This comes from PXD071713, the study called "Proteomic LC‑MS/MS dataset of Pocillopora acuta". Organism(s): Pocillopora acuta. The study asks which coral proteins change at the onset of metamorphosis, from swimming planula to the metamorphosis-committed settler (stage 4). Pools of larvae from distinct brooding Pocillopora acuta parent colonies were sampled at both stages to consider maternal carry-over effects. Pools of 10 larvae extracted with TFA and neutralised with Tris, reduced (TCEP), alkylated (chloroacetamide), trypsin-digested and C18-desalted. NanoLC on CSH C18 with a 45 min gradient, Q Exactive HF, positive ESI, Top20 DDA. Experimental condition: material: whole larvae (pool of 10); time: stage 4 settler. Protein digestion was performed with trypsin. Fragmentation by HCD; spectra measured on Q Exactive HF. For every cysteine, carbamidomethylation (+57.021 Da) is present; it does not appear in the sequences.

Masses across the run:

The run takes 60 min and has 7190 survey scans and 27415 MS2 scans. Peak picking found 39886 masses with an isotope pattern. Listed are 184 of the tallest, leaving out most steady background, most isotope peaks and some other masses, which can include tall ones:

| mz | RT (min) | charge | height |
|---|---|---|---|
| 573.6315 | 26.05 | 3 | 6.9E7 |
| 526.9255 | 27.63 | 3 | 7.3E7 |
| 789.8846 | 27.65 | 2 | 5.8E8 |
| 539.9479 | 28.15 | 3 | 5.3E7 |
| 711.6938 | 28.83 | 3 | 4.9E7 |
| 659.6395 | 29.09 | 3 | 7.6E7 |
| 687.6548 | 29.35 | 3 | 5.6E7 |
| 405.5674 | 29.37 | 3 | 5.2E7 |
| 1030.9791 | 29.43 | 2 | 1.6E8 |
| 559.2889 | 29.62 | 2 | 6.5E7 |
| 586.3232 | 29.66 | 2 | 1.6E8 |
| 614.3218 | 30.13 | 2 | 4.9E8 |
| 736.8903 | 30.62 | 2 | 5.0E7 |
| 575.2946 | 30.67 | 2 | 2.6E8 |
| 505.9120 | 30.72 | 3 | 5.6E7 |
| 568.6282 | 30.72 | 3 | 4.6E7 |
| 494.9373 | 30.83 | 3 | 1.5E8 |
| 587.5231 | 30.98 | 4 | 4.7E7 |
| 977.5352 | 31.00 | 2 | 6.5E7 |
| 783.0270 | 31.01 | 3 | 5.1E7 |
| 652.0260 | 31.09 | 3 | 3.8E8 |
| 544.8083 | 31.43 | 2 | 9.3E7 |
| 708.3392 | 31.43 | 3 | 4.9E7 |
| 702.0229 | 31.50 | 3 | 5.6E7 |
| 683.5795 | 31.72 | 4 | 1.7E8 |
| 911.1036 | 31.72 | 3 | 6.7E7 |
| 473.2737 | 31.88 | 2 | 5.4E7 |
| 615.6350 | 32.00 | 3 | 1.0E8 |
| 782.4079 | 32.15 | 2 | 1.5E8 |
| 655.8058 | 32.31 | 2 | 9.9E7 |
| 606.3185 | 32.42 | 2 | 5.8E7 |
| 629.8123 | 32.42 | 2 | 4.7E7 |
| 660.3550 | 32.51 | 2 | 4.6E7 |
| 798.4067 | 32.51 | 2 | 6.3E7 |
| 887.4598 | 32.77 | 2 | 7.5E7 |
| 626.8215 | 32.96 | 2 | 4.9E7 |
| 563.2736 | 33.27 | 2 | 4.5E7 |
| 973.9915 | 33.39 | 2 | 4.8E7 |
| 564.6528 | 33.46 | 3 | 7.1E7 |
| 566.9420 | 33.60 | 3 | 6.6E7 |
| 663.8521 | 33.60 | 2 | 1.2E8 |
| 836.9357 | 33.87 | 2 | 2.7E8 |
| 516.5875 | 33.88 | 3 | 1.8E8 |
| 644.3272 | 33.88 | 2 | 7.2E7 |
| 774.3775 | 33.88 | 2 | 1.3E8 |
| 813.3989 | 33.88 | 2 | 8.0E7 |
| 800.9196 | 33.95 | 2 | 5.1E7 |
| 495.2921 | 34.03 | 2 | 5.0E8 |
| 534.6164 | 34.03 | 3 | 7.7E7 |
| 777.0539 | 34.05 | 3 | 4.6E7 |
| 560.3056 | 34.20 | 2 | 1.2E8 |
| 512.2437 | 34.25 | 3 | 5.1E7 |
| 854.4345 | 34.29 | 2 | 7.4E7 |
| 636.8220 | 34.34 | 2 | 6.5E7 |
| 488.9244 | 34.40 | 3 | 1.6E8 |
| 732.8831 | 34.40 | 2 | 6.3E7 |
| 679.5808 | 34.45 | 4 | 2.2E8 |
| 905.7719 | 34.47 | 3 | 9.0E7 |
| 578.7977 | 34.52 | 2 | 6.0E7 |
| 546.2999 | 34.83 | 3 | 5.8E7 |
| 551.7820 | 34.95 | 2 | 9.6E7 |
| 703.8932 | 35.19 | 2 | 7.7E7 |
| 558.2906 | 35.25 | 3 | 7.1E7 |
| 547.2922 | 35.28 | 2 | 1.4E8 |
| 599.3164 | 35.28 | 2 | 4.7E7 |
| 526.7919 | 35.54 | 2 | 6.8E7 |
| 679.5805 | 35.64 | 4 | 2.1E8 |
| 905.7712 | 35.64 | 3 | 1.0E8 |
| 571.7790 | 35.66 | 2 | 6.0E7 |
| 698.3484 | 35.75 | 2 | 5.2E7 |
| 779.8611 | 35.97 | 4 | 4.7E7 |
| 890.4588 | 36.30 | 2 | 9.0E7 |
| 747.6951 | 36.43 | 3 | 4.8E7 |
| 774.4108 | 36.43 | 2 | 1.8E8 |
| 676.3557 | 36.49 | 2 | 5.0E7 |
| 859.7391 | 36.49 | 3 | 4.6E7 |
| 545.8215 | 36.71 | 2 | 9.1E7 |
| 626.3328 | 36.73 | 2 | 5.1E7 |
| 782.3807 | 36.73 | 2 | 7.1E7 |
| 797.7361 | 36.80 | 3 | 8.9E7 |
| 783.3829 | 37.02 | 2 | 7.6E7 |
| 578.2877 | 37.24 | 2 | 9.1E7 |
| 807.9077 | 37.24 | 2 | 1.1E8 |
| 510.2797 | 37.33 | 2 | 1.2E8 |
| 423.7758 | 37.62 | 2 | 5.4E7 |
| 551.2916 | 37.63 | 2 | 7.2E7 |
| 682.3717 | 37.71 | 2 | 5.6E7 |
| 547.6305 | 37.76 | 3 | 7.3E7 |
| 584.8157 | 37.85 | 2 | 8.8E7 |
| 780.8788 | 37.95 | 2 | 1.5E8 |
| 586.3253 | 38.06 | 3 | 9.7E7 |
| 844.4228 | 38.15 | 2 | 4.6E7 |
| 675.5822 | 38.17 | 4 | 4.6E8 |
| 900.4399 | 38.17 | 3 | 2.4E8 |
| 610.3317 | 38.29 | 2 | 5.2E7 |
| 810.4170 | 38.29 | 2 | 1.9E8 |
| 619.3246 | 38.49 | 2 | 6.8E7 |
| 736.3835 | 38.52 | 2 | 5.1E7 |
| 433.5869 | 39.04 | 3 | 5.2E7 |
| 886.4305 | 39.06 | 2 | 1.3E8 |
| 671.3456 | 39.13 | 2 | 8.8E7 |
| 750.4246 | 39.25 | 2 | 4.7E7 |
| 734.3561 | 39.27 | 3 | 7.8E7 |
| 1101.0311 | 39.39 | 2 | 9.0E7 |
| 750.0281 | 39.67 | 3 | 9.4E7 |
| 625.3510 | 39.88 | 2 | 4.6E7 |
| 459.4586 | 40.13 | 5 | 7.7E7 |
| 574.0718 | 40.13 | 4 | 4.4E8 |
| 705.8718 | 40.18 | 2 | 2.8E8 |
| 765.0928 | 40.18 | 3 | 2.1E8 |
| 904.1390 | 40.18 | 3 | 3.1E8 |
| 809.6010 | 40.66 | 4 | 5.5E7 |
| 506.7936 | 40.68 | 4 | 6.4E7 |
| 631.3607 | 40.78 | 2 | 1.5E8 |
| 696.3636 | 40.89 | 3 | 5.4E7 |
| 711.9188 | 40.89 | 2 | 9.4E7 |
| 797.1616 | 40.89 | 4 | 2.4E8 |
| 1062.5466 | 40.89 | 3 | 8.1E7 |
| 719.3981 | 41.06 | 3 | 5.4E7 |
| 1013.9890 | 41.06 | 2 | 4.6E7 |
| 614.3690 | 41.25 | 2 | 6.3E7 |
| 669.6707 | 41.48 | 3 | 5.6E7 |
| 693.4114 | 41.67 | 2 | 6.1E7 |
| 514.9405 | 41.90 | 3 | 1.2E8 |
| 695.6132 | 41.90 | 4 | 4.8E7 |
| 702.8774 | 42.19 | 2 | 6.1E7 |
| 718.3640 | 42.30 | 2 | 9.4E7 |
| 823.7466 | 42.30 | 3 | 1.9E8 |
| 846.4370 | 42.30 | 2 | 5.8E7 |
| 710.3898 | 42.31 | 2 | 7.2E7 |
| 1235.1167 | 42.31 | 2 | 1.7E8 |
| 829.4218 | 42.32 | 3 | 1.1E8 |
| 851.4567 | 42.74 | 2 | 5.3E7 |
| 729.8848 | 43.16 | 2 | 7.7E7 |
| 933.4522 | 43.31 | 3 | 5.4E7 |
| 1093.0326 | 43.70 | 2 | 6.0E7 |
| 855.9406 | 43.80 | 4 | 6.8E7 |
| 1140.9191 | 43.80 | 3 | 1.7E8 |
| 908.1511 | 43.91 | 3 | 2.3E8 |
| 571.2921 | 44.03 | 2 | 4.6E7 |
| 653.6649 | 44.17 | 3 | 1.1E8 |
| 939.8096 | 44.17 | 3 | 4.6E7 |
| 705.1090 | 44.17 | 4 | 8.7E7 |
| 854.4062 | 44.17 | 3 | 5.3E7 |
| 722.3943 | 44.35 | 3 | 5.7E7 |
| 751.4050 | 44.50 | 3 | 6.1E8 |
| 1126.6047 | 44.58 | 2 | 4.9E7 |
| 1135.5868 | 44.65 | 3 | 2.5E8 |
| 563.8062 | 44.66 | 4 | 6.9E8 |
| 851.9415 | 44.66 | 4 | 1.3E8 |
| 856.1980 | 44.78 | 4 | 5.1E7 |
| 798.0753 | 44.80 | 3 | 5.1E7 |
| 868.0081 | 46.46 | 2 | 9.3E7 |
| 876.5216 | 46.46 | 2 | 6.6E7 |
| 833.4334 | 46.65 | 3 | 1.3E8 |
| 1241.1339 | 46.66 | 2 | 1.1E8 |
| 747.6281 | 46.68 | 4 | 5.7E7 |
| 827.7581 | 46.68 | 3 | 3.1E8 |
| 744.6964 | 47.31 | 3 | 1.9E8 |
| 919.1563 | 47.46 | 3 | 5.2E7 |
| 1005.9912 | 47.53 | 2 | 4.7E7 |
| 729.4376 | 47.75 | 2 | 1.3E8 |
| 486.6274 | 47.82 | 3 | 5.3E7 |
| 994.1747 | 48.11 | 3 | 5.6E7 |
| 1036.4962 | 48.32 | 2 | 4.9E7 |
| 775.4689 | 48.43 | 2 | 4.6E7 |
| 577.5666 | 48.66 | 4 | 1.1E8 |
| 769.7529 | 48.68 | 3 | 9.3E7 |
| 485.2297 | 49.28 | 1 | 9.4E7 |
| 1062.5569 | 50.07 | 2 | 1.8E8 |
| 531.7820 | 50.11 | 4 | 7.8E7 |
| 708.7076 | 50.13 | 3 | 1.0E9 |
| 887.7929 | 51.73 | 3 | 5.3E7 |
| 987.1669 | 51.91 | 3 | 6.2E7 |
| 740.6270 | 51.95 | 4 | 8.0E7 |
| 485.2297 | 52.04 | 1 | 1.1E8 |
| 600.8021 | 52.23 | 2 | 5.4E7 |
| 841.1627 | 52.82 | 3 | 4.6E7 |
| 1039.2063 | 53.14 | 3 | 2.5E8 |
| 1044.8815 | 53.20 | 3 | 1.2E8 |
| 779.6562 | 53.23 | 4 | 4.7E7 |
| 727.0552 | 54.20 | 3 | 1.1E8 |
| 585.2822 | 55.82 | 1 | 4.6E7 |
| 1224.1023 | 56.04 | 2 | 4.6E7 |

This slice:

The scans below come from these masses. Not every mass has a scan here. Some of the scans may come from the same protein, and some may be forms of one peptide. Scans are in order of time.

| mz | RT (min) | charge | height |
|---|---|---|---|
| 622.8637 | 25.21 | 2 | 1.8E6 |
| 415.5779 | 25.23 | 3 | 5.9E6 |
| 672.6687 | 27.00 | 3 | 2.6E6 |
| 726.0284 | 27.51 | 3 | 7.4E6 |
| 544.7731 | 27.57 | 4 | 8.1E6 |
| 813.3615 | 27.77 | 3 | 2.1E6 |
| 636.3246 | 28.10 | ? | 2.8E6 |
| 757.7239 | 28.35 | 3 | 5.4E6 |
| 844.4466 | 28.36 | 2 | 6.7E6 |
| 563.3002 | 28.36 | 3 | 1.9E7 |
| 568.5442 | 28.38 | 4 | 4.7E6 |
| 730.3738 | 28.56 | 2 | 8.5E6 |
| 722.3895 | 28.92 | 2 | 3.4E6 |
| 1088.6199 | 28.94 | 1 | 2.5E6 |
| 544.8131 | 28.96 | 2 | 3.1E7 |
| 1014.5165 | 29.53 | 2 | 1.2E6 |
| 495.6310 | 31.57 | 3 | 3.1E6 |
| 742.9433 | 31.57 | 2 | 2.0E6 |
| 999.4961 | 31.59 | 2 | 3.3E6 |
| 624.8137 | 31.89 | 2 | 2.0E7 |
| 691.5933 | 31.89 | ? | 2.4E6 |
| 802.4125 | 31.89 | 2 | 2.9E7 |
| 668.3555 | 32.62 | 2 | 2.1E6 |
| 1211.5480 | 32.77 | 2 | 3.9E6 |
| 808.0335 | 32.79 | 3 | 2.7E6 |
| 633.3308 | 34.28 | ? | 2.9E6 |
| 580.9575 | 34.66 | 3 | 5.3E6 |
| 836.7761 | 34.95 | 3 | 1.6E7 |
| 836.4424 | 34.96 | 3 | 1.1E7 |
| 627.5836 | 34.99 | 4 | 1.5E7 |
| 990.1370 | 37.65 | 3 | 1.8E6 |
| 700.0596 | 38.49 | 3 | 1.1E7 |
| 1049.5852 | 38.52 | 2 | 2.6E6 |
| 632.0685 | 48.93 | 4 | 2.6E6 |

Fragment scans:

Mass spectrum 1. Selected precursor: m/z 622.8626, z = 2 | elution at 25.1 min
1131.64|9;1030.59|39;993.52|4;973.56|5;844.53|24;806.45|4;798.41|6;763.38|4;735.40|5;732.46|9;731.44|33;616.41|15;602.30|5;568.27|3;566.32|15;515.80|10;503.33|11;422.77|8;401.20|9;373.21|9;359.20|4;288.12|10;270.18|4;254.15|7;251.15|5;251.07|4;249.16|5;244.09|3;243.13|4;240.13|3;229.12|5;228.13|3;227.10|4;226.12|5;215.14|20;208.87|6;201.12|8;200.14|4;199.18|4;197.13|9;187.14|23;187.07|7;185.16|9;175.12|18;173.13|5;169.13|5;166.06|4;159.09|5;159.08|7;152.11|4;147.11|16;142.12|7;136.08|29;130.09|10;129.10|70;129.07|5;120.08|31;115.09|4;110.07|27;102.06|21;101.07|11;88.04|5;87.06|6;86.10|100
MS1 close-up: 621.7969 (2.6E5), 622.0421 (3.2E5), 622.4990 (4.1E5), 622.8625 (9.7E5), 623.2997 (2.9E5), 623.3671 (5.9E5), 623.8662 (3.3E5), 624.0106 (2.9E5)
Assignments: 86.10 (Imm-L/I), 1030.59 (y9), 731.44 (y6), 844.53 (y7), 187.14 (a2), 102.06 (Imm-E), 215.14 (b2), 175.12 (y1), 566.32 (y10++), 616.41 (y5), 503.33 (y4), 288.12 (int. TGE), 515.80 (y9++), 1131.64 (y10), 197.13 (b2-H2O), 401.20 (b4), 373.21 (a4), 422.77 (y7++), 201.12 (int. TV), 254.15 (b3-H2O), 187.07 (int. GE), 159.08 (int. TG), 88.04 (Imm-D), 173.13 (int. TV-CO), 229.12 (int. ID), 243.13 (int. EI)
Best hit: LTGEIDITVKR (secure, 99%)
From: Uncharacterized protein (pdam_00001018, A0A3M6T619, Pocillopora damicornis)

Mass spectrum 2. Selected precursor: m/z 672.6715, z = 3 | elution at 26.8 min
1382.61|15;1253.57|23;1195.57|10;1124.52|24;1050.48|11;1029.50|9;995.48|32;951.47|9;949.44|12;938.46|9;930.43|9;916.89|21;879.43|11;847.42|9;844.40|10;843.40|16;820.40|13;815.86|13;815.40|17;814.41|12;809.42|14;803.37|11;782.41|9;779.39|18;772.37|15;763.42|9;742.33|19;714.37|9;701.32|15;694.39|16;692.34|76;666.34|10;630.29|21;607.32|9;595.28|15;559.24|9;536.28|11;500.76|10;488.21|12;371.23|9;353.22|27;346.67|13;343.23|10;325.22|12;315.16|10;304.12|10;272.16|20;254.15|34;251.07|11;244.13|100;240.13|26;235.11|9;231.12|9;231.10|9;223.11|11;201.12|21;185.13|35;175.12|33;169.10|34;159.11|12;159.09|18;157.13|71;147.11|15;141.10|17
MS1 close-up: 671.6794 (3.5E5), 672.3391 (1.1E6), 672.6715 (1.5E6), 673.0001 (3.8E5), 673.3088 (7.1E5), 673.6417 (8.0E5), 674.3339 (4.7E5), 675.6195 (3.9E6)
Assignments: 175.12 (y1), 240.13 (b2-H2O), 814.41 (y14++), 666.34 (precursor-NH3+++), 763.42 (y6), 714.37 (y12++), 782.41 (y14-CH4SO++)
Best hit: EKEAEIADLDHNM(ox)TLLR selected as M+2 (uncertain, 60%)
From: Uncharacterized protein (pdam_00001018, A0A3M6T619, Pocillopora damicornis), if the peptide is right

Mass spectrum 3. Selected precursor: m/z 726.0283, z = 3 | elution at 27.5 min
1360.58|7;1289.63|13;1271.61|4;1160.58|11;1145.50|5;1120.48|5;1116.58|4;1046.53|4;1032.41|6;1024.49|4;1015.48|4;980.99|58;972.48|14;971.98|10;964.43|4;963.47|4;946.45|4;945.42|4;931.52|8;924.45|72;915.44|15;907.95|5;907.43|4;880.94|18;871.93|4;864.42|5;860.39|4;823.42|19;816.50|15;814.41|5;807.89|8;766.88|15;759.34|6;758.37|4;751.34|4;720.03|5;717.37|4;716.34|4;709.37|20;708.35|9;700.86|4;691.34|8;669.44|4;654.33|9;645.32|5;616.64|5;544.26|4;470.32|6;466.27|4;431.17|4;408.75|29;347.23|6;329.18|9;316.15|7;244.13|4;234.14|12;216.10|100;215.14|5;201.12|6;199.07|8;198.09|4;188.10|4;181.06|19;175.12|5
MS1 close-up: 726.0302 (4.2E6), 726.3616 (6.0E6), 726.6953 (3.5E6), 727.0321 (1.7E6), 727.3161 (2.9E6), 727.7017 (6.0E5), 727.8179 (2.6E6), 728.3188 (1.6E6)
Assignments: 216.10 (b2), 924.45 (y16++), 980.99 (y17++), 408.75 (y7++), 709.37 (y12++), 823.42 (y14++), 880.94 (y15++), 915.44 (b16++), 816.50 (y7), 766.88 (y13++), 972.48 (y17-NH3++), 1289.63 (y11), 234.14 (y2), 1160.58 (y10), 971.98 (b17++), 329.18 (b3), 654.33 (y17+++), 199.07 (b2-NH3), 931.52 (y8), 316.15 (int. ISD), 1360.58 (b12), 201.12 (int. IS), 347.23 (y3), 814.41 (y14-H2O++), 616.64 (y16+++), 645.32 (y11++), 720.03 (precursor-H2O+++), 871.93 (y15-H2O++), 431.17 (int. SDLD), 466.27 (y8++), 188.10 (a2), 1271.61 (y11-H2O), 700.86 (y12-NH3++), 1046.53 (y9), 1015.48 (b18++), 758.37 (y13-NH3++), 198.09 (b2-H2O), 244.13 (int. DK)
Best hit: SQISDLDKENDDLRAELSK (secure, 99%)
From: Uncharacterized protein (pdam_00001018, A0A3M6T619, Pocillopora damicornis)

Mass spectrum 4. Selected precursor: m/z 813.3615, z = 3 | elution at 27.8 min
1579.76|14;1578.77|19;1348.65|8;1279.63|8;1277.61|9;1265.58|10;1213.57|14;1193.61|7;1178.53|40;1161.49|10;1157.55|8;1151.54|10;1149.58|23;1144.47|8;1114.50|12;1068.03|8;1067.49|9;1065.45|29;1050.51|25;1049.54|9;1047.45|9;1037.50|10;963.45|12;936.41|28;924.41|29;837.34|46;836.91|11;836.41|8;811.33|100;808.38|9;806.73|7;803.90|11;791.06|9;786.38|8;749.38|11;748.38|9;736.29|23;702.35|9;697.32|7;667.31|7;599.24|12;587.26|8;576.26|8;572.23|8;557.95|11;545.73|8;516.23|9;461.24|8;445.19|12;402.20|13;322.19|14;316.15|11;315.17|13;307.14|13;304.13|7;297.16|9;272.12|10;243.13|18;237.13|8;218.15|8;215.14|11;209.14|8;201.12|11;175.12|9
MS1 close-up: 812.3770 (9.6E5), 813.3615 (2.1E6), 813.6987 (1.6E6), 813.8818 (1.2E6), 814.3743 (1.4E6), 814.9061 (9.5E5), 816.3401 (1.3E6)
Assignments: 837.34 (y7), 1178.53 (y10), 1065.45 (y9), 936.41 (y8), 736.29 (y6), 445.19 (b4), 316.15 (b3), 201.12 (y2-NH3), 272.12 (int. EAA), 1161.49 (b11), 1277.61 (y11), 1047.45 (y9-H2O), 516.23 (b5), 587.26 (b6), 576.26 (y5), 218.15 (y2), 1144.47 (b11-NH3), 461.24 (y4), 1348.65 (y12)
Best hit: SDLEAANNQM(ox)AVLEVTCDNEAK (secure, 99%)
From: Uncharacterized protein (pdam_00001018, A0A3M6T619, Pocillopora damicornis)

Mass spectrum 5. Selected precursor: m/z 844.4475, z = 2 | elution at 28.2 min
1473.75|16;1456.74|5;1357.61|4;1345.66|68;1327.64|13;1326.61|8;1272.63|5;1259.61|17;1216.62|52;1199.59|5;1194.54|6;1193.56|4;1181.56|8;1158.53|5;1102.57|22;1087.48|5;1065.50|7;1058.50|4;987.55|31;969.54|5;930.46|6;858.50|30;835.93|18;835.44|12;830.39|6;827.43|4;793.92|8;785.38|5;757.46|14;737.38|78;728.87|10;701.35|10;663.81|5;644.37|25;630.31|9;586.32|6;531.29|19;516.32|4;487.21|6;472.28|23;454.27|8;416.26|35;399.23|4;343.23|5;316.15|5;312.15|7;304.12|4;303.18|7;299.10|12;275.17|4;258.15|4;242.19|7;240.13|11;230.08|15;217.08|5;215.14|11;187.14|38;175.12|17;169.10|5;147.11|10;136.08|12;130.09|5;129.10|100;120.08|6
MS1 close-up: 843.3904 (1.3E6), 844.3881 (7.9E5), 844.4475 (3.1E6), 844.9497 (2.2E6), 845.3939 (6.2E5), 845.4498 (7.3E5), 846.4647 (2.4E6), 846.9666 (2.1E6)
Assignments: 737.38 (y12++), 1345.66 (y11), 1216.62 (y10), 187.14 (a2), 416.26 (y3), 987.55 (y8), 858.50 (y7), 644.37 (y5), 472.28 (b4), 1102.57 (y9), 531.29 (y4), 835.93 (precursor-NH3++), 175.12 (y1), 1473.75 (y12), 230.08 (int. ND), 757.46 (y6), 835.44 (precursor-H2O++), 240.13 (int. KE-H2O), 215.14 (b2), 728.87 (y12-NH3++), 701.35 (b6), 793.92 (y13++), 454.27 (b4-H2O), 303.18 (y2), 242.19 (int. LK), 487.21 (int. KEND), 830.39 (b7), 586.32 (b5), 1272.63 (b11), 1199.59 (y10-NH3), 343.23 (b3), 969.54 (y8-H2O), 1456.74 (y12-NH3), 258.15 (int. KE)
Best hit: TLKENDETILDLQR (secure, 99%)
From: Uncharacterized protein (pdam_00001018, A0A3M6T619, Pocillopora damicornis)

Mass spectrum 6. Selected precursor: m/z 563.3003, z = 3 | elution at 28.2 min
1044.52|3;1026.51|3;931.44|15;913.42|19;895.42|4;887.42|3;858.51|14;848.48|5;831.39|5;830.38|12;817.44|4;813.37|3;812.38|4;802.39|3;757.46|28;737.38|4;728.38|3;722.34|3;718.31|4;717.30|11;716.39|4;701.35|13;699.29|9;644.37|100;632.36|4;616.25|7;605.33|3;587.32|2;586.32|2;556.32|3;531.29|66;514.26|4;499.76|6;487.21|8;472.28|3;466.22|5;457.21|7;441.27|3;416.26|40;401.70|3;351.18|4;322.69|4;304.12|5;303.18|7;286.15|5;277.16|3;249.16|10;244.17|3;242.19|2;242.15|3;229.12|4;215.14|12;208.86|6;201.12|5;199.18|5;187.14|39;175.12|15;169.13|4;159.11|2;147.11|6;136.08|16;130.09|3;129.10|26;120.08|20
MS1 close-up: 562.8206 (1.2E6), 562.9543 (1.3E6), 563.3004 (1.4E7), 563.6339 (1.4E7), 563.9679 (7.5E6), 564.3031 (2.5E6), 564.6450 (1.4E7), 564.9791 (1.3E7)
Same neutral mass as scan 5, at another charge and at about the same time. Recurring here: that scan's y1, y2, y3, y4, y5, y6, y7 and y12++.
Assignments: 644.37 (y5), 531.29 (y4), 416.26 (y3), 187.14 (a2), 757.46 (y6), 913.42 (b8-H2O), 175.12 (y1), 931.44 (b8), 858.51 (y7), 701.35 (b6), 215.14 (b2), 830.38 (b7), 487.21 (int. KEND), 457.21 (b8-H2O++), 303.18 (y2), 466.22 (b8++), 201.12 (int. LD-CO), 286.15 (y2-NH3), 737.38 (y12++), 514.26 (y4-NH3), 812.38 (b7-H2O), 229.12 (int. LD), 351.18 (b6++), 322.69 (y5++), 472.28 (b4), 1026.51 (b9-H2O), 728.38 (y12-H2O++), 813.37 (b7-NH3), 1044.52 (b9), 802.39 (a7), 242.15 (int. LQ), 242.19 (int. LK), 586.32 (b5)
Best hit: TLKENDETILDLQR (secure, 99%)
From: Uncharacterized protein (pdam_00001018, A0A3M6T619, Pocillopora damicornis)

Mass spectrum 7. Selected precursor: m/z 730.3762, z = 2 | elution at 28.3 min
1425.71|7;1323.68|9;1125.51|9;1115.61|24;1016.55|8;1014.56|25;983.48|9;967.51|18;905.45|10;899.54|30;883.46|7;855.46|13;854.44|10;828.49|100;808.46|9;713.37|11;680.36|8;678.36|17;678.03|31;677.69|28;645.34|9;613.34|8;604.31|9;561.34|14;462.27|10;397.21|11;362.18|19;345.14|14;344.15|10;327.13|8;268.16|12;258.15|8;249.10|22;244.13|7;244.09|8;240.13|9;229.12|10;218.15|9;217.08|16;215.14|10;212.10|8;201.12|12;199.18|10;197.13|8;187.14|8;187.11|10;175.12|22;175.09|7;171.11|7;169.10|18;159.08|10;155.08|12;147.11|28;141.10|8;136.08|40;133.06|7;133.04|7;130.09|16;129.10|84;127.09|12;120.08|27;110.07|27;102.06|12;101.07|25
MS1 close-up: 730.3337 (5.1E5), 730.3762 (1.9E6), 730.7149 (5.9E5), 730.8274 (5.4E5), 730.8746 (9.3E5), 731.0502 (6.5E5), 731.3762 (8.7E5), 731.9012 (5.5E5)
Assignments: 828.49 (y8), 899.54 (y9), 1014.56 (y10), 101.07 (Imm-Q), 1115.61 (y11), 175.12 (y1), 217.08 (b2), 345.14 (b3), 561.34 (y5), 268.16 (int. PGI), 462.27 (y4), 327.13 (b3-H2O)
Best hit: TDQTDAPGIVSSLR (secure, 99%)
From: Uncharacterized protein (pdam_00001018, A0A3M6T619, Pocillopora damicornis)

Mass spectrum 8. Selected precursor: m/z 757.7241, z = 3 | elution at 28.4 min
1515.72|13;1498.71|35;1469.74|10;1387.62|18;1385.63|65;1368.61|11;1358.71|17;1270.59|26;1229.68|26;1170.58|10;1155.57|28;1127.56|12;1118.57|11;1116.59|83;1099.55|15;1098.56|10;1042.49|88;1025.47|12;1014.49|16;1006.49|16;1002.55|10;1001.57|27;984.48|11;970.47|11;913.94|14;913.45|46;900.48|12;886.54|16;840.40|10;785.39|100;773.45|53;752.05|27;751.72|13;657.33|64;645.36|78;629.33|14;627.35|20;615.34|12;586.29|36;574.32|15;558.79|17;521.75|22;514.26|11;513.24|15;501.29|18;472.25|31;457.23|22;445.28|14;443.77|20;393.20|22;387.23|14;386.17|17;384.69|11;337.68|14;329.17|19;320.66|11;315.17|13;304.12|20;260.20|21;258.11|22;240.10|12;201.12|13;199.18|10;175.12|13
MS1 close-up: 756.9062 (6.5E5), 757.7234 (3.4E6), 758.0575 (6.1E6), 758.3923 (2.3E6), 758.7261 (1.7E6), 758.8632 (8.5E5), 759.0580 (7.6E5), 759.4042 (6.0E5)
Assignments: 785.39 (b7), 1042.49 (b9), 1116.59 (y10), 645.36 (y6), 1385.63 (b12), 657.33 (b6), 773.45 (y7), 913.45 (b8), 586.29 (b5), 1498.71 (b13), 472.25 (b4), 1155.57 (b10), 1001.57 (y9), 752.05 (precursor-NH3+++), 1270.59 (b11), 1229.68 (y11), 393.20 (b7++), 521.75 (b9++), 457.23 (b8++), 258.11 (int. QE), 260.20 (y2), 627.35 (y6-H2O), 443.77 (y8++), 329.17 (b6++), 501.29 (y9++), 1358.71 (y12), 558.79 (y10++), 386.17 (int. QQE), 1014.49 (a9), 1006.49 (b18++), 886.54 (y8), 574.32 (y5), 513.24 (b9-NH3++), 445.28 (y4), 387.23 (y7++), 629.33 (a6), 913.94 (b16++), 751.72 (precursor-H2O+++), 240.10 (int. QE-H2O), 1025.47 (b9-NH3), 615.34 (y11++), 384.69 (b7-NH3++), 1368.61 (b12-NH3), 320.66 (b6-NH3++), 1469.74 (y13-NH3)
Best hit: SRLDNAQQEIDDLKAENALK (secure, 99%)
From: Uncharacterized protein (pdam_00001018, A0A3M6T619, Pocillopora damicornis)

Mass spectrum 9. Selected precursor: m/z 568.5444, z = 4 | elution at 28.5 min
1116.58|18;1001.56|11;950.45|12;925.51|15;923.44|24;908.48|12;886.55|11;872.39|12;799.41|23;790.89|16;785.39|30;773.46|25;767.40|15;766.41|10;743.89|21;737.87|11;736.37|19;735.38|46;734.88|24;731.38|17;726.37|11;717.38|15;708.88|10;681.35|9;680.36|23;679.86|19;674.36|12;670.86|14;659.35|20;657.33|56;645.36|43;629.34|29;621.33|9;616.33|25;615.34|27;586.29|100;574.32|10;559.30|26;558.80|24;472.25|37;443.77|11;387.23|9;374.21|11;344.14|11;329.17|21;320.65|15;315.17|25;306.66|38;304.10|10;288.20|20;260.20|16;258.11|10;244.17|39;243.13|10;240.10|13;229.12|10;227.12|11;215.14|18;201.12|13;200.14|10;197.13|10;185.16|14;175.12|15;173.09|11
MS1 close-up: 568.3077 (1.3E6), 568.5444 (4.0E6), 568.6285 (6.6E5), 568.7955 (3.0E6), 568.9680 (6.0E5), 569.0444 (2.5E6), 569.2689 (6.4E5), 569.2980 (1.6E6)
The same neutral mass as scan 8, at another charge and at about the same time. Shared peaks include scan 8's y6, y7, y7++, y8++, y9, y10, y10++ and y11++.
Assignments: 586.29 (b5), 657.33 (b6), 735.38 (y13-NH3++), 645.36 (y6), 472.25 (b4), 785.39 (b7), 629.34 (a6), 615.34 (y11++), 559.30 (y10++ isotope), 773.46 (y7), 558.80 (y10++), 734.88 (y13-H2O++), 799.41 (y14-NH3++), 680.36 (y12++ isotope), 743.89 (y13++), 329.17 (b6++), 679.86 (y12++), 215.14 (int. EI-CO), 1116.58 (y10), 260.20 (y2), 320.65 (b6-NH3++), 670.86 (y12-H2O++), 201.12 (int. LD-CO), 240.10 (int. QE-H2O), 1001.56 (y9), 443.77 (y8++), 227.12 (b2-NH3), 344.14 (int. IDD), 229.12 (int. LD), 574.32 (y5), 243.13 (int. EI), 200.14 (int. KA), 258.11 (int. QE), 387.23 (y7++)
Best hit: SRLDNAQQEIDDLKAENALK (secure, 99%)
From: Uncharacterized protein (pdam_00001018, A0A3M6T619, Pocillopora damicornis)

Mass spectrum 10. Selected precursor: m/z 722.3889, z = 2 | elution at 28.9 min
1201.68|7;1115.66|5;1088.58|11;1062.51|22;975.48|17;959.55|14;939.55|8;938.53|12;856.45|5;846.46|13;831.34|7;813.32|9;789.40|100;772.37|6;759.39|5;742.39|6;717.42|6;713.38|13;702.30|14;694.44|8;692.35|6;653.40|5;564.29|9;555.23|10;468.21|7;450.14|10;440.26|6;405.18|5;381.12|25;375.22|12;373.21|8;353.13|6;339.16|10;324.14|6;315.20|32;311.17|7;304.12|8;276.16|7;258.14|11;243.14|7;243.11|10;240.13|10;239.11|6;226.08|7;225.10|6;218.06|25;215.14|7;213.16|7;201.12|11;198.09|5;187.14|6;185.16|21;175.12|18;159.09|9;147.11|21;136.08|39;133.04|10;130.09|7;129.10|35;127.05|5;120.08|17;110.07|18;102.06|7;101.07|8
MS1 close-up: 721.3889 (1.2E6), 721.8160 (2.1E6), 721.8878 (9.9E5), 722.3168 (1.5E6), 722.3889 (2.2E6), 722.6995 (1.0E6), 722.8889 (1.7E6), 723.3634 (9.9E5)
Assignments: 129.10 (y1-H2O), 147.11 (y1), 846.46 (y7), 713.38 (precursor-H2O++), 375.22 (y3), 258.14 (y2-H2O), 1088.58 (y9), 339.16 (b3-NH3), 243.11 (b2), 101.07 (a1), 226.08 (b2-NH3), 130.09 (y1-NH3), 102.06 (Imm-E), 1201.68 (y10), 468.21 (b4-NH3), 276.16 (y2), 225.10 (b2-H2O), 717.42 (y6)
Best hit: QNLELEQTIVEK (secure, 99%)
From: Uncharacterized protein (pdam_00001018, A0A3M6T619, Pocillopora damicornis)

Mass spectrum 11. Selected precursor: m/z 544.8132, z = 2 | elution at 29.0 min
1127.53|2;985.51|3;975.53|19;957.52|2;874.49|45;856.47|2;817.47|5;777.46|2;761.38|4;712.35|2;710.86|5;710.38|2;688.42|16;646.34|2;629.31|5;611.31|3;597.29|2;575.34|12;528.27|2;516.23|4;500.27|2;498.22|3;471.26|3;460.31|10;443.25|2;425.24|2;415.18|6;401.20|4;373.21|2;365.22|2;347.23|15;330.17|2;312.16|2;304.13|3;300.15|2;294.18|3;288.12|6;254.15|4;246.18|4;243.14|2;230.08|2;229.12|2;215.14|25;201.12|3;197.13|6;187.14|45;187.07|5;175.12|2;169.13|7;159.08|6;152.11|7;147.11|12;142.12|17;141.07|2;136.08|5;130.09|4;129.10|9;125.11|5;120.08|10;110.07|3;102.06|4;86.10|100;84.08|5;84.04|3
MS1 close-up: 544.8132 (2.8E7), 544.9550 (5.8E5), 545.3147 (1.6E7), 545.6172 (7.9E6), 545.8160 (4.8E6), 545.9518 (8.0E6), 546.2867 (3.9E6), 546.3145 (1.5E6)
Compared with scan 1, the neutral mass is about 156.10 Da lighter. The peaks in common include scan 1's b2 and b4. Shifted by that mass: that scan's y4 to 347.23 (y3 here), y5 to 460.31 (y4 here), y6 to 575.34 (y5 here), y7 to 688.42 (y6 here), y9 to 874.49 (y8 here).
Assignments: 86.10 (Imm-L/I), 874.49 (y8), 187.14 (a2), 215.14 (b2), 975.53 (y9), 688.42 (y6), 347.23 (y3), 575.34 (y5), 147.11 (y1), 460.31 (y4), 129.10 (y1-H2O), 288.12 (int. TGE), 159.08 (int. TG), 197.13 (b2-H2O), 415.18 (int. GEID), 187.07 (int. GE), 84.08 (Imm-K-NH3), 817.47 (y7), 629.31 (b6), 102.06 (Imm-E), 254.15 (b3-H2O), 246.18 (y2), 401.20 (b4), 130.09 (y1-NH3), 611.31 (b6-H2O), 201.12 (int. TV), 84.04 (Imm-E-H2O), 856.47 (y8-H2O), 330.17 (int. DIT), 312.16 (int. DIT-H2O), 957.52 (y9-H2O), 229.12 (int. ID), 141.07 (int. TG-H2O), 300.15 (int. GEI), 443.25 (int. IDIT), 243.14 (int. EI), 373.21 (a4)
Best hit: LTGEIDITVK (secure, 99%)
From: Uncharacterized protein (pdam_00001018, A0A3M6T619, Pocillopora damicornis)

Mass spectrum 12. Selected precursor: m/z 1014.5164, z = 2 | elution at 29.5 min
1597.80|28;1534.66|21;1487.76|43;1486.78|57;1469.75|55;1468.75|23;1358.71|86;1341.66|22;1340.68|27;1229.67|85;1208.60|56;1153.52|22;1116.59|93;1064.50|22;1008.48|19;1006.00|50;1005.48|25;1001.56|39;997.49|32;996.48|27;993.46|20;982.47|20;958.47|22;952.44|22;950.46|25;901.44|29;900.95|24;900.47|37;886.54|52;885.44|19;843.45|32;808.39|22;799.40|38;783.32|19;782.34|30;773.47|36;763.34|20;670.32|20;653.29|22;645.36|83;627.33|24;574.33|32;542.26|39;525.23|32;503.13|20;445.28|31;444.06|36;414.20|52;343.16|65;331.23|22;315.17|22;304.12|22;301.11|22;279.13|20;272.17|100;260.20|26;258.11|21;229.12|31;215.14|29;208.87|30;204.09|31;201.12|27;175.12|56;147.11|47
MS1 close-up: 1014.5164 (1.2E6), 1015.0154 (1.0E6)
Compared with scan 9, the neutral mass is about 243.13 Da lighter. The peaks in common include scan 9's y2, y5, y6, y7, y9 and y10. Shifted by that mass: scan 9's b4 to 229.12 (b2 here), b5 to 343.16 (b3 here), b6 to 414.20 (b4 here), b7 to 542.26 (b5 here).
Assignments: 1116.59 (y10), 1358.71 (y12), 1229.67 (y11), 645.36 (y6), 343.16 (b3), 1486.78 (y13), 1469.75 (y13-NH3), 886.54 (y8), 414.20 (b4), 1006.00 (precursor-NH3++), 147.11 (y1), 1001.56 (y9), 542.26 (b5), 799.40 (y14-NH3++), 900.47 (y16++), 773.47 (y7), 525.23 (b5-NH3), 574.33 (y5), 843.45 (y15++), 445.28 (y4), 229.12 (b2), 782.34 (b7-NH3), 1597.80 (y14-NH3), 201.12 (a2), 260.20 (y2), 627.33 (y6-H2O), 1468.75 (y13-H2O), 653.29 (b6-NH3), 301.11 (int. DNA), 331.23 (y3), 315.17 (a3), 258.11 (int. QE), 670.32 (b6)
Best hit: LDNAQQEIDDLKAENALK (secure, 99%)
From: Uncharacterized protein (pdam_00001018, A0A3M6T619, Pocillopora damicornis)

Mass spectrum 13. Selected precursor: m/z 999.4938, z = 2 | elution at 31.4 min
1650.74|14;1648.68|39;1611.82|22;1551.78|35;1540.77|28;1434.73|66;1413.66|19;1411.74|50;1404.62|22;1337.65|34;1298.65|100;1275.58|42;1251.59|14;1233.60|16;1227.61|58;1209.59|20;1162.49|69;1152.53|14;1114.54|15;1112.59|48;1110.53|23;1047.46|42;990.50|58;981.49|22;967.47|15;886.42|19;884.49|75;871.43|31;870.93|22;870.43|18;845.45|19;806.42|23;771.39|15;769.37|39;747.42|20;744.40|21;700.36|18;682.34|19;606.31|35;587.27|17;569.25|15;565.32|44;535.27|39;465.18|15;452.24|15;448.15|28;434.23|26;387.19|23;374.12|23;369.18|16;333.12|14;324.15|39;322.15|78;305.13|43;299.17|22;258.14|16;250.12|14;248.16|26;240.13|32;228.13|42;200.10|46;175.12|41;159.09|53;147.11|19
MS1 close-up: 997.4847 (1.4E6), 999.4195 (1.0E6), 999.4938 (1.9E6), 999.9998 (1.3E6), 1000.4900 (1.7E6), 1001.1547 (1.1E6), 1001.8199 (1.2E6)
Assignments: 1298.65 (y11), 884.49 (y7), 1227.61 (y10), 990.50 (precursor-H2O++), 1411.74 (y12), 1112.59 (y9), 175.12 (y1), 240.13 (b2-H2O), 871.43 (y15++ isotope), 1540.77 (y13), 387.19 (b3), 806.42 (y14++), 870.93 (y15++), 981.49 (b9-H2O), 1611.82 (y14), 1209.59 (y10-H2O), 747.42 (y6), 886.42 (b8), 682.34 (b6-H2O), 700.36 (b6), 587.27 (b5), 258.14 (b2), 369.18 (b3-H2O), 1114.54 (b10), 569.25 (b5-H2O), 771.39 (b7), 1251.59 (b11)
Best hit: EKEAEIADLDHNMTLLR (probable, 90%)
From: Uncharacterized protein (pdam_00001018, A0A3M6T619, Pocillopora damicornis)
Another precursor seems to contribute: AQVFSTAADNQNTVTIQVYEGERPMTK, charge 3, m/z 1000.16; its peaks: 147.11 (y1), 200.10 (b2), 248.16 (y2), 299.17 (b3), 1110.53 (y9), 1337.65 (y11), 1551.78 (y13)

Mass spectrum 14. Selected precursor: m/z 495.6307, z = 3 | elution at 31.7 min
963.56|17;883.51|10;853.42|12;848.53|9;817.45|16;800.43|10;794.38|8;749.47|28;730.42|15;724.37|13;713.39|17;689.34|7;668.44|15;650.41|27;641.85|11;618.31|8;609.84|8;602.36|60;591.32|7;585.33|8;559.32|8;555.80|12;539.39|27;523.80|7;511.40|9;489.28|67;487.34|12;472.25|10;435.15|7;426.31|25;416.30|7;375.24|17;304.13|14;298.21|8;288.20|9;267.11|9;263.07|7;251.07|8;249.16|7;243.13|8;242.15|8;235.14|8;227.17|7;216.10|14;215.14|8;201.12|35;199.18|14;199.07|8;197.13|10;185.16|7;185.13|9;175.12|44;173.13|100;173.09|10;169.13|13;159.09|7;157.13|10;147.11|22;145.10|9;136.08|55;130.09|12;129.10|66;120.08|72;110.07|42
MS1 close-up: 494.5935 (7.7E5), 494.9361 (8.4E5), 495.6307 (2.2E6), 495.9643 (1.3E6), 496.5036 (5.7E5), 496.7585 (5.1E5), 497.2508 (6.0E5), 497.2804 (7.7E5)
Assignments: 489.28 (y4), 602.36 (y5), 175.12 (y1), 539.39 (b5), 426.31 (b4), 375.24 (y3), 713.39 (y6-NH3), 817.45 (y7), 668.44 (b6), 730.42 (y6), 472.25 (y4-NH3), 800.43 (y7-NH3), 883.51 (b8), 288.20 (y2), 511.40 (a5), 585.33 (y5-NH3), 298.21 (int. LAL)
Best hit: KLALIESQLNSIR (secure, 99%)
From: Uncharacterized protein (pdam_00001018, A0A3M6T619, Pocillopora damicornis)

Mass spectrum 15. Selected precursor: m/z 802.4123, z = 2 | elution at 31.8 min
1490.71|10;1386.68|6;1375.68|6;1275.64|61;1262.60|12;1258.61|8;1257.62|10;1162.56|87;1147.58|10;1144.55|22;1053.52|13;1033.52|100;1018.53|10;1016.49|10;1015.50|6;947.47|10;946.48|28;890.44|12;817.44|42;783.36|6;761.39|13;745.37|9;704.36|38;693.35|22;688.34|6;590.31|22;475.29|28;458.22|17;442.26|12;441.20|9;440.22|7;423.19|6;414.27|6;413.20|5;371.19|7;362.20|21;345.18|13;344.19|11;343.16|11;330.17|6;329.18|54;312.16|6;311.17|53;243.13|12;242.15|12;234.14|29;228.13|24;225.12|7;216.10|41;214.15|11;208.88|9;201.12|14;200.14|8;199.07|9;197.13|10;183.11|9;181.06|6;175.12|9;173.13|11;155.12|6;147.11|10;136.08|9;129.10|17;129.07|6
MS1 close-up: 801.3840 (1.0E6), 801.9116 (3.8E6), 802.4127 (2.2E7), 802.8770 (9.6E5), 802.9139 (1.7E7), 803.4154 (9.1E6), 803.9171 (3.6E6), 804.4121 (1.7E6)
Assignments: 1033.52 (y9), 1162.56 (y10), 1275.64 (y11), 329.18 (b3), 311.17 (b3-H2O), 817.44 (y7), 216.10 (int. SQ), 704.36 (y6), 234.14 (y2), 946.48 (y8), 475.29 (y4), 693.35 (y12-H2O++), 590.31 (y5), 1144.55 (y10-H2O), 362.20 (y3), 458.22 (int. SQLE), 129.10 (y1-H2O), 201.12 (b2), 345.18 (y3-NH3), 442.26 (b4), 243.13 (int. LE), 242.15 (int. QL), 344.19 (y3-H2O), 343.16 (int. LND), 173.13 (a2), 214.15 (int. QL-CO), 1016.49 (y9-NH3), 1257.62 (y11-H2O), 147.11 (y1), 183.11 (b2-H2O), 1258.61 (y11-NH3), 225.12 (int. LE-H2O), 371.19 (int. QLE), 1015.50 (y9-H2O), 414.27 (a4), 312.16 (b3-NH3), 1386.68 (y12-NH3)
Best hit: ISQLESELNDLQSK (secure, 99%)
From: Uncharacterized protein (pdam_00001018, A0A3M6T619, Pocillopora damicornis)
Another precursor seems to contribute: INLDEKEYFIYR, charge 2, m/z 801.91; its peaks: 175.12 (y1), 228.13 (b2), 761.39 (y5), 890.44 (y6), 1018.53 (y7), 1147.58 (y8), 1262.60 (y9)

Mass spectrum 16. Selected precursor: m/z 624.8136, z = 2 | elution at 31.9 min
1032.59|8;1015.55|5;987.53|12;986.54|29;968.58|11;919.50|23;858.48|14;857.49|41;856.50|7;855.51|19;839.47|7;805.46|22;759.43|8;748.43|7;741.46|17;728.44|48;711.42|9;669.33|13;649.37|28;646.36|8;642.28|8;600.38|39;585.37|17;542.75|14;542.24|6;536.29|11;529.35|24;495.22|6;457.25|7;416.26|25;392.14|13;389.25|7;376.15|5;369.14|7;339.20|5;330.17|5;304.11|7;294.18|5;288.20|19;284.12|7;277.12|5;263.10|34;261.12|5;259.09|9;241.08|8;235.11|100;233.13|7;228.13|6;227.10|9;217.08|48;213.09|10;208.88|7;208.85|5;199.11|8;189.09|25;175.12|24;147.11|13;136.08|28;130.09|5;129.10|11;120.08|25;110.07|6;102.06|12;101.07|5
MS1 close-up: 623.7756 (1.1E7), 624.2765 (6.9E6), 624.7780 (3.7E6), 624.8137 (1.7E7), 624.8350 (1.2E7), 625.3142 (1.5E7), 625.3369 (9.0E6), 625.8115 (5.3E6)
Assignments: 235.11 (a2), 728.44 (y6), 857.49 (y7), 600.38 (y5), 263.10 (b2), 120.08 (Imm-F), 416.26 (y3), 175.12 (y1), 529.35 (y4), 288.20 (y2), 392.14 (b3), 102.06 (Imm-E), 259.09 (int. EE), 711.42 (y6-NH3), 241.08 (int. EE-H2O), 839.47 (y7-H2O), 101.07 (Imm-Q), 277.12 (int. FE)
Best hit: DFEEQALQLR (secure, 99%)
From: Uncharacterized protein (pdam_00001018, A0A3M6T619, Pocillopora damicornis)
Another precursor seems to contribute: SELNGVIM(ox)TLR, charge 2, m/z 624.84; its peaks: 217.08 (b2), 330.17 (b3), 389.25 (y3), 536.29 (y4), 649.37 (y5), 805.46 (y7), 919.50 (y8), 1032.59 (y9)

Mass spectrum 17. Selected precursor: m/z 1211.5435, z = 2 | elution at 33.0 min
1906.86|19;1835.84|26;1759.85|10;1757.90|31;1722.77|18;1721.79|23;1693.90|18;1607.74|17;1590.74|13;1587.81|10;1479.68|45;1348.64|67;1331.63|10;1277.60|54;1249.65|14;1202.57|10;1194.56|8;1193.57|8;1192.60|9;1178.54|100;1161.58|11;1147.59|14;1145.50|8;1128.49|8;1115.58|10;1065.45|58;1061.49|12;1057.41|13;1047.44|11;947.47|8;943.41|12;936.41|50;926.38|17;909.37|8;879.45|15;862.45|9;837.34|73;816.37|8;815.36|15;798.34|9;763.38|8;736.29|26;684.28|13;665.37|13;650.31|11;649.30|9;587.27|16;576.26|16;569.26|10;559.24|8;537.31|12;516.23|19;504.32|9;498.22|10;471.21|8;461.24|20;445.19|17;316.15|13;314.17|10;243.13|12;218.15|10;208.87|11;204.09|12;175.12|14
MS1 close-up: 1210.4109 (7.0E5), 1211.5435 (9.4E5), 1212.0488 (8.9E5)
Against scan 4, this peptide measures about 15.99 Da lighter. The peaks in common include that scan's y5, y6, y7, y8, y9, y10, y11 and y12. Moved by the same mass: that scan's b11 to 1145.50.
Assignments: 1178.54 (y10), 837.34 (y7), 1348.64 (y12), 1065.45 (y9), 1277.60 (y11), 936.41 (y8), 1479.68 (y13), 1835.84 (y16), 736.29 (y6), 1721.79 (y15), 461.24 (y4), 516.23 (b5), 1906.86 (y17), 926.38 (b9-NH3), 1607.74 (y14), 445.19 (b4), 576.26 (y5), 587.27 (b6), 815.36 (b8), 316.15 (b3), 1590.74 (y14-NH3), 684.28 (b7-NH3), 1057.41 (b10-NH3), 243.13 (int. LE), 943.41 (b9), 1047.44 (y9-H2O), 218.15 (y2), 314.17 (int. LEA), 569.26 (b6-H2O), 1331.63 (y12-NH3), 498.22 (b5-H2O), 798.34 (b8-NH3), 1145.50 (b11), 559.24 (y5-NH3)
Best hit: SDLEAANNQMAVLEVTCDNEAK (secure, 99%)
From: Uncharacterized protein (pdam_00001018, A0A3M6T619, Pocillopora damicornis)

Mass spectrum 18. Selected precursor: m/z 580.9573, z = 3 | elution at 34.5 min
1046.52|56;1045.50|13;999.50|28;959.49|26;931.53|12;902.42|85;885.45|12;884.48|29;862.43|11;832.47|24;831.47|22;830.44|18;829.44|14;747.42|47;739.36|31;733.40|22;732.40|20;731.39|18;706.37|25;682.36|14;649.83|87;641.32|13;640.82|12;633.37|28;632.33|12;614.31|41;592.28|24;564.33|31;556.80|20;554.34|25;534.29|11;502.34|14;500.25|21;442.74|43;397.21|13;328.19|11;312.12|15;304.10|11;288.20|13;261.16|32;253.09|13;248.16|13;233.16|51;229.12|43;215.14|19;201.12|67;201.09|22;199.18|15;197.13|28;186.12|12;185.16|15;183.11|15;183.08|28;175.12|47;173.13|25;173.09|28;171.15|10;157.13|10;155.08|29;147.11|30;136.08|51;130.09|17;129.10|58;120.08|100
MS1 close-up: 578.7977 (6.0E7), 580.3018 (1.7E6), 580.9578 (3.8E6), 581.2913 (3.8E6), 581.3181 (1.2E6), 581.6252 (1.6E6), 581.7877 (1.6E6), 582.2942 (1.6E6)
Against scan 13, this peptide measures about 257.12 Da lighter. The peaks in common include scan 13's y1, y6 and y7.
Assignments: 649.83 (y11++), 747.42 (y6), 175.12 (y1), 442.74 (y7++), 614.31 (y10++), 884.48 (y7), 999.50 (y8), 173.09 (a2), 183.08 (b2-H2O), 633.37 (y5), 706.37 (y12++), 201.09 (b2), 500.25 (y8++), 556.80 (y9++), 312.12 (b3-H2O), 502.34 (y4), 641.32 (y11-NH3++), 288.20 (y2), 640.82 (y11-H2O++)
Best hit: EAEIADLDHNMTLLR (secure, 99%)
From: Uncharacterized protein (pdam_00001018, A0A3M6T619, Pocillopora damicornis)

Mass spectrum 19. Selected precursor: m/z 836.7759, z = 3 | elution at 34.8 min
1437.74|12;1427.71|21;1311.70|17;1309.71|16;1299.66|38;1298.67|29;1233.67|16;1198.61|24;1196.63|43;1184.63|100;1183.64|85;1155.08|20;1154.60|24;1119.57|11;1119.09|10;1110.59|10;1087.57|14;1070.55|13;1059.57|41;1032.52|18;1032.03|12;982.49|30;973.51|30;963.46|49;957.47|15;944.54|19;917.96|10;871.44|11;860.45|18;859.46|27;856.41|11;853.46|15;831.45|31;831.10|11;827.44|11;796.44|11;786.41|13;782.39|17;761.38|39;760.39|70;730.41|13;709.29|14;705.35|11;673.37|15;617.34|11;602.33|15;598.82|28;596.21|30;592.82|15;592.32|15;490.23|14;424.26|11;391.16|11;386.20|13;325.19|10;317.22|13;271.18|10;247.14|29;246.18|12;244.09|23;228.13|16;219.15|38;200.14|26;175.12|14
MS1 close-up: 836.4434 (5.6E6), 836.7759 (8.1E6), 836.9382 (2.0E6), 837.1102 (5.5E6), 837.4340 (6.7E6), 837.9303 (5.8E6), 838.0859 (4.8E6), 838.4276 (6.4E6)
Assignments: 1196.63 (y11), 1059.57 (y10), 831.45 (y8), 982.49 (b18++), 598.82 (y11++), 200.14 (b2), 1198.61 (b11), 1154.60 (y21++), 944.54 (y9), 1311.70 (b12), 782.39 (b14++), 1309.71 (y12), 957.47 (b9), 317.22 (y3), 730.41 (y7), 1070.55 (b10), 386.20 (b4), 246.18 (y2), 1032.03 (b19++), 1437.74 (y13), 856.41 (b8), 271.18 (b3), 1119.09 (y20++), 917.96 (b17++)
Best hit: AKADQDNLTIQIHDLTGEVQAVK selected as M+1 (secure, 99%)
From: Uncharacterized protein (pdam_00001018, A0A3M6T619, Pocillopora damicornis)

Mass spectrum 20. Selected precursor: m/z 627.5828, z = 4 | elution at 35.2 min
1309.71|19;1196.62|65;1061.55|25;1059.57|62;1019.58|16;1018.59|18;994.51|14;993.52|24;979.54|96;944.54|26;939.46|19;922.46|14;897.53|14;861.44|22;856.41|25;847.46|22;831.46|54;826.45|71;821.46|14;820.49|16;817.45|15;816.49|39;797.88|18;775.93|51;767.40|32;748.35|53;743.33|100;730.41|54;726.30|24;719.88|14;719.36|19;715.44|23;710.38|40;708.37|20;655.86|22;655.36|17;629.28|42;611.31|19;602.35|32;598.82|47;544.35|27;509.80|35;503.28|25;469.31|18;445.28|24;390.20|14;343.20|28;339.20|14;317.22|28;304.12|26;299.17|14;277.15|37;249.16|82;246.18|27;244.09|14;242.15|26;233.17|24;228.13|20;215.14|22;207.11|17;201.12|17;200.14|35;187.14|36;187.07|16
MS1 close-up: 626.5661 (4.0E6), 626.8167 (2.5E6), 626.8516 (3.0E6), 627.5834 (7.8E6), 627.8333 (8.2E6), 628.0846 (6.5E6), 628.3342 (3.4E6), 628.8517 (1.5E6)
Assignments: 743.33 (b7), 826.45 (y15++), 1196.62 (y11), 1059.57 (y10), 730.41 (y7), 831.46 (y8), 775.93 (y14++), 598.82 (y11++), 629.28 (b6), 710.38 (y13-H2O++), 187.14 (int. LT-CO), 200.14 (b2), 343.20 (int. TIQ), 317.22 (y3), 544.35 (y5), 246.18 (y2), 944.54 (y9), 242.15 (int. IQ), 1061.55 (y19++), 856.41 (b8), 445.28 (y4), 726.30 (b7-NH3), 215.14 (int. LT), 655.86 (y12++ isotope), 228.13 (int. NL), 1309.71 (y12), 939.46 (b9-H2O), 655.36 (y12++), 187.07 (int. AD), 817.45 (y15-H2O++), 299.17 (int. VQA), 244.09 (int. DQ)
Best hit: AKADQDNLTIQIHDLTGEVQAVK (secure, 99%)
From: Uncharacterized protein (pdam_00001018, A0A3M6T619, Pocillopora damicornis)

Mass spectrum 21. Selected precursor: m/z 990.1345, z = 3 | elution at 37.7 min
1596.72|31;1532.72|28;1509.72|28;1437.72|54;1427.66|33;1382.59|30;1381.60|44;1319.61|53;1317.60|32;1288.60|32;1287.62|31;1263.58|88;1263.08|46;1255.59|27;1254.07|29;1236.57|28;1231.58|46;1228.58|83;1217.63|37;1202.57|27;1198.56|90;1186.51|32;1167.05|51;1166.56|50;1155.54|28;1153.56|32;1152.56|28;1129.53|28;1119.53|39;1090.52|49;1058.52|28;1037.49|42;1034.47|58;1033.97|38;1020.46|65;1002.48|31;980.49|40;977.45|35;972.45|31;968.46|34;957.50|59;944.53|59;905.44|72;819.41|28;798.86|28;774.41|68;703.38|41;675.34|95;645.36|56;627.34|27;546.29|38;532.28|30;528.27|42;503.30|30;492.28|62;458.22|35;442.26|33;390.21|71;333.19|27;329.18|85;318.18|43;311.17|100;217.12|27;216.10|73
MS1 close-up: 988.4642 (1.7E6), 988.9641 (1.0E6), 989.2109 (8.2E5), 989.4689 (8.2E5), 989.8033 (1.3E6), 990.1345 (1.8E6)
Assignments: 311.17 (b3-H2O), 1198.56 (y21++), 1263.58 (y22++ isotope), 329.18 (b3), 905.44 (y8), 390.21 (y3), 1020.46 (y9), 1034.47 (y18++ isotope), 1319.61 (y23++), 1090.52 (y19++), 1263.08 (y22++), 1381.60 (y12), 703.38 (y6), 1119.53 (y10), 1033.97 (y18++), 458.22 (int. SQLE), 442.26 (b4), 1317.60 (b24++), 1287.62 (y23-CH4SO++), 1596.72 (y14), 503.30 (y4), 1254.07 (y22-H2O++), 1129.53 (b10), 1058.52 (y19-CH4SO++), 1532.72 (y14-CH4SO), 798.86 (y14++), 333.19 (y2), 1202.57 (y11-CH4SO)
Best hit: ISQLESELNDLQSKDM(ox)VDSDEALGWK selected as M+2 (secure, 99%)
From: Uncharacterized protein (pdam_00001018, A0A3M6T619, Pocillopora damicornis)

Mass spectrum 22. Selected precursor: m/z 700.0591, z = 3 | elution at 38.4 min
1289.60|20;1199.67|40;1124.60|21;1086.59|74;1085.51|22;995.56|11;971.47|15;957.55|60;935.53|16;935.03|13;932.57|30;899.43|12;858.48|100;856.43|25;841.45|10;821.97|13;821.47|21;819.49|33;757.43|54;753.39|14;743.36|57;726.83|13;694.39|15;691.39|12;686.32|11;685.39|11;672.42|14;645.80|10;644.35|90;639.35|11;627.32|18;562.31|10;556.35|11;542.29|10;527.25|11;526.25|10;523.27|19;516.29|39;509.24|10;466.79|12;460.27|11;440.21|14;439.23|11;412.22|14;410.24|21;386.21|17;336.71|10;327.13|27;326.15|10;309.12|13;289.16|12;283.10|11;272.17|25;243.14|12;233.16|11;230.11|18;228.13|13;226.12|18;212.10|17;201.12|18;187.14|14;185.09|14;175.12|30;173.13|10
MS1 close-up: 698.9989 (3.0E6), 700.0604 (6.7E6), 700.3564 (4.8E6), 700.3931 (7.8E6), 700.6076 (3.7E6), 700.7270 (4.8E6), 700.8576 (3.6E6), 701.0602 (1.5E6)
Assignments: 858.48 (y7), 644.35 (y5), 1086.59 (y9), 957.55 (y8), 757.43 (y6), 1199.67 (y10), 516.29 (y4), 175.12 (y1), 327.13 (b3-NH3), 821.47 (y14++), 1124.60 (b10-NH3), 230.11 (b2), 627.32 (y5-NH3), 201.12 (int. LS), 212.10 (b2-H2O), 935.53 (y16++ isotope), 440.21 (b4-NH3), 753.39 (b7-H2O), 228.13 (int. NL), 935.03 (y16++), 243.14 (int. NK), 289.16 (y2), 439.23 (b4-H2O), 527.25 (b5-NH3), 995.56 (b9-NH3), 639.35 (b6-H2O), 841.45 (y7-NH3), 562.31 (b10-H2O++), 326.15 (b3-H2O), 173.13 (int. LS-CO)
Best hit: QTNLSLNKLEVTIQNLNR (secure, 99%)
From: Uncharacterized protein (pdam_00001018, A0A3M6T619, Pocillopora damicornis)

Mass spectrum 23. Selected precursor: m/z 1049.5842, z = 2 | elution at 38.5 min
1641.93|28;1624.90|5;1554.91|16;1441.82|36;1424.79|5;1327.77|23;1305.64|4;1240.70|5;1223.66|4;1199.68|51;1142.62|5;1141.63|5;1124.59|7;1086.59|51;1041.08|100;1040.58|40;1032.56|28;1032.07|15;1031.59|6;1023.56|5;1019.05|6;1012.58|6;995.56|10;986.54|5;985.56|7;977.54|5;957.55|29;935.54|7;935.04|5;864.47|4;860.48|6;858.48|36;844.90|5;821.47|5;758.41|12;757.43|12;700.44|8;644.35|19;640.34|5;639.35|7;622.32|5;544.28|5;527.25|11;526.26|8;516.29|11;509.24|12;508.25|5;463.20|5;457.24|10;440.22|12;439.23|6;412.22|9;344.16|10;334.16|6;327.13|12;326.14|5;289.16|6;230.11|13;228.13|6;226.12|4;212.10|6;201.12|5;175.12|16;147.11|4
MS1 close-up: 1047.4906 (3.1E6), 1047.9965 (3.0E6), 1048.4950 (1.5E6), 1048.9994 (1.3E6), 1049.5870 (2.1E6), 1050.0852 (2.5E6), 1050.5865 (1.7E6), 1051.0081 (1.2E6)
The same neutral mass as scan 22, in a different charge state and at about the same time. The peaks in common include scan 22's y5, y6, y7, y8, y9, y10, y14++ and y16++.
Assignments: 1041.08 (precursor-NH3++), 1086.59 (y9), 1199.68 (y10), 1040.58 (precursor-H2O++), 1441.82 (y12), 858.48 (y7), 957.55 (y8), 1641.93 (y14), 1327.77 (y11), 644.35 (y5), 175.12 (y1), 1554.91 (y13), 230.11 (b2), 440.22 (b4-NH3), 327.13 (b3-NH3), 757.43 (y6), 527.25 (b5-NH3), 516.29 (y4), 457.24 (b4), 344.16 (b3), 995.56 (b9-NH3), 526.26 (b5-H2O), 639.35 (b6-H2O), 935.54 (y16++ isotope), 1124.59 (b10-NH3), 985.56 (y17++), 1012.58 (b9), 439.23 (b4-H2O), 289.16 (y2), 228.13 (int. NL), 212.10 (b2-H2O), 544.28 (b5), 640.34 (b6-NH3), 326.14 (b3-H2O), 1141.63 (b10), 1424.79 (y12-NH3), 821.47 (y14++), 935.04 (y16++), 1624.90 (y14-NH3), 201.12 (int. LS), 1240.70 (b11), 1223.66 (b11-NH3)
Best hit: QTNLSLNKLEVTIQNLNR (secure, 99%)
From: Uncharacterized protein (pdam_00001018, A0A3M6T619, Pocillopora damicornis)

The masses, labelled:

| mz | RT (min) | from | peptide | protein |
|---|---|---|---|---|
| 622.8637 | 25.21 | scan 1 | LTGEIDITVKR | Uncharacterized protein (A0A3M6T619) |
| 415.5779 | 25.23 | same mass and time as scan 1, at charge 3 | LTGEIDITVKR | Uncharacterized protein (A0A3M6T619) |
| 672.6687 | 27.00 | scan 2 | EKEAEIADLDHNM(ox)TLLR selected as M+2 (uncertain) | Uncharacterized protein (A0A3M6T619), if the peptide is right |
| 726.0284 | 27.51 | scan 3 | SQISDLDKENDDLRAELSK | Uncharacterized protein (A0A3M6T619) |
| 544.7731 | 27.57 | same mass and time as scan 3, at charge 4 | SQISDLDKENDDLRAELSK | Uncharacterized protein (A0A3M6T619) |
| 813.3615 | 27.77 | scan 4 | SDLEAANNQM(ox)AVLEVTCDNEAK | Uncharacterized protein (A0A3M6T619) |
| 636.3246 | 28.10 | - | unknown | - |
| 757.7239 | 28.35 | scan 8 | SRLDNAQQEIDDLKAENALK | Uncharacterized protein (A0A3M6T619) |
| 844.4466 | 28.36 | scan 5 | TLKENDETILDLQR | Uncharacterized protein (A0A3M6T619) |
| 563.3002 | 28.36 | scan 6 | TLKENDETILDLQR | Uncharacterized protein (A0A3M6T619) |
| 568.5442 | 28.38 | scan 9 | SRLDNAQQEIDDLKAENALK | Uncharacterized protein (A0A3M6T619) |
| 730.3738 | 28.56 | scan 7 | TDQTDAPGIVSSLR | Uncharacterized protein (A0A3M6T619) |
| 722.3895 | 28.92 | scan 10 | QNLELEQTIVEK | Uncharacterized protein (A0A3M6T619) |
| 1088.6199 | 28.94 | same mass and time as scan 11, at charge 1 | LTGEIDITVK | Uncharacterized protein (A0A3M6T619) |
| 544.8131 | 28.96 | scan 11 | LTGEIDITVK | Uncharacterized protein (A0A3M6T619) |
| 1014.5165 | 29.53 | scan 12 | LDNAQQEIDDLKAENALK | Uncharacterized protein (A0A3M6T619) |
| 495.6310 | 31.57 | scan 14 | KLALIESQLNSIR | Uncharacterized protein (A0A3M6T619) |
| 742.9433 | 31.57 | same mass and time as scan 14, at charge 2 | KLALIESQLNSIR | Uncharacterized protein (A0A3M6T619) |
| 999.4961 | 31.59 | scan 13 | EKEAEIADLDHNMTLLR | Uncharacterized protein (A0A3M6T619) |
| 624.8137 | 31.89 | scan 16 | DFEEQALQLR | Uncharacterized protein (A0A3M6T619) |
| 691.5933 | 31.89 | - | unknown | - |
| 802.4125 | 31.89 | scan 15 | ISQLESELNDLQSK | Uncharacterized protein (A0A3M6T619) |
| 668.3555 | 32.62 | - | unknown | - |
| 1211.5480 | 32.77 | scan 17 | SDLEAANNQMAVLEVTCDNEAK | Uncharacterized protein (A0A3M6T619) |
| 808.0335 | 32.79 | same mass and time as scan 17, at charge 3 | SDLEAANNQMAVLEVTCDNEAK | Uncharacterized protein (A0A3M6T619) |
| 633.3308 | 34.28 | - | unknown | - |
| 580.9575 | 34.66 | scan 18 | EAEIADLDHNMTLLR | Uncharacterized protein (A0A3M6T619) |
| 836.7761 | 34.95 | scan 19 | AKADQDNLTIQIHDLTGEVQAVK selected as M+1 | Uncharacterized protein (A0A3M6T619) |
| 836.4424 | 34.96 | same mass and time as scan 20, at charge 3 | AKADQDNLTIQIHDLTGEVQAVK | Uncharacterized protein (A0A3M6T619) |
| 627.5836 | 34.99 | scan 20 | AKADQDNLTIQIHDLTGEVQAVK | Uncharacterized protein (A0A3M6T619) |
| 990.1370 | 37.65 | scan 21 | ISQLESELNDLQSKDM(ox)VDSDEALGWK selected as M+2 | Uncharacterized protein (A0A3M6T619) |
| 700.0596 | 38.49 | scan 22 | QTNLSLNKLEVTIQNLNR | Uncharacterized protein (A0A3M6T619) |
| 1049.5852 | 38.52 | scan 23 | QTNLSLNKLEVTIQNLNR | Uncharacterized protein (A0A3M6T619) |
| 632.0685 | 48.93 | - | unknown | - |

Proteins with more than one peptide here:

- Scans 1, 3, 4, 5, 6, 7, 8, 9, 10, 11, 12, 13, 14, 15, 16, 17, 18, 19, 20, 21, 22 and 23: 17 peptides of Uncharacterized protein (pdam_00001018, A0A3M6T619, Pocillopora damicornis). These scans cover residues 660-669, 740-758, 787-797, 1075-1087, 1183-1200, 1291-1312, 1334-1345, 1382-1401, 1680-1693, 1705-1718, 1822-1844, 1898-1914 and 2090-2115 of its 2782 residues. Scan 2 may belong here too.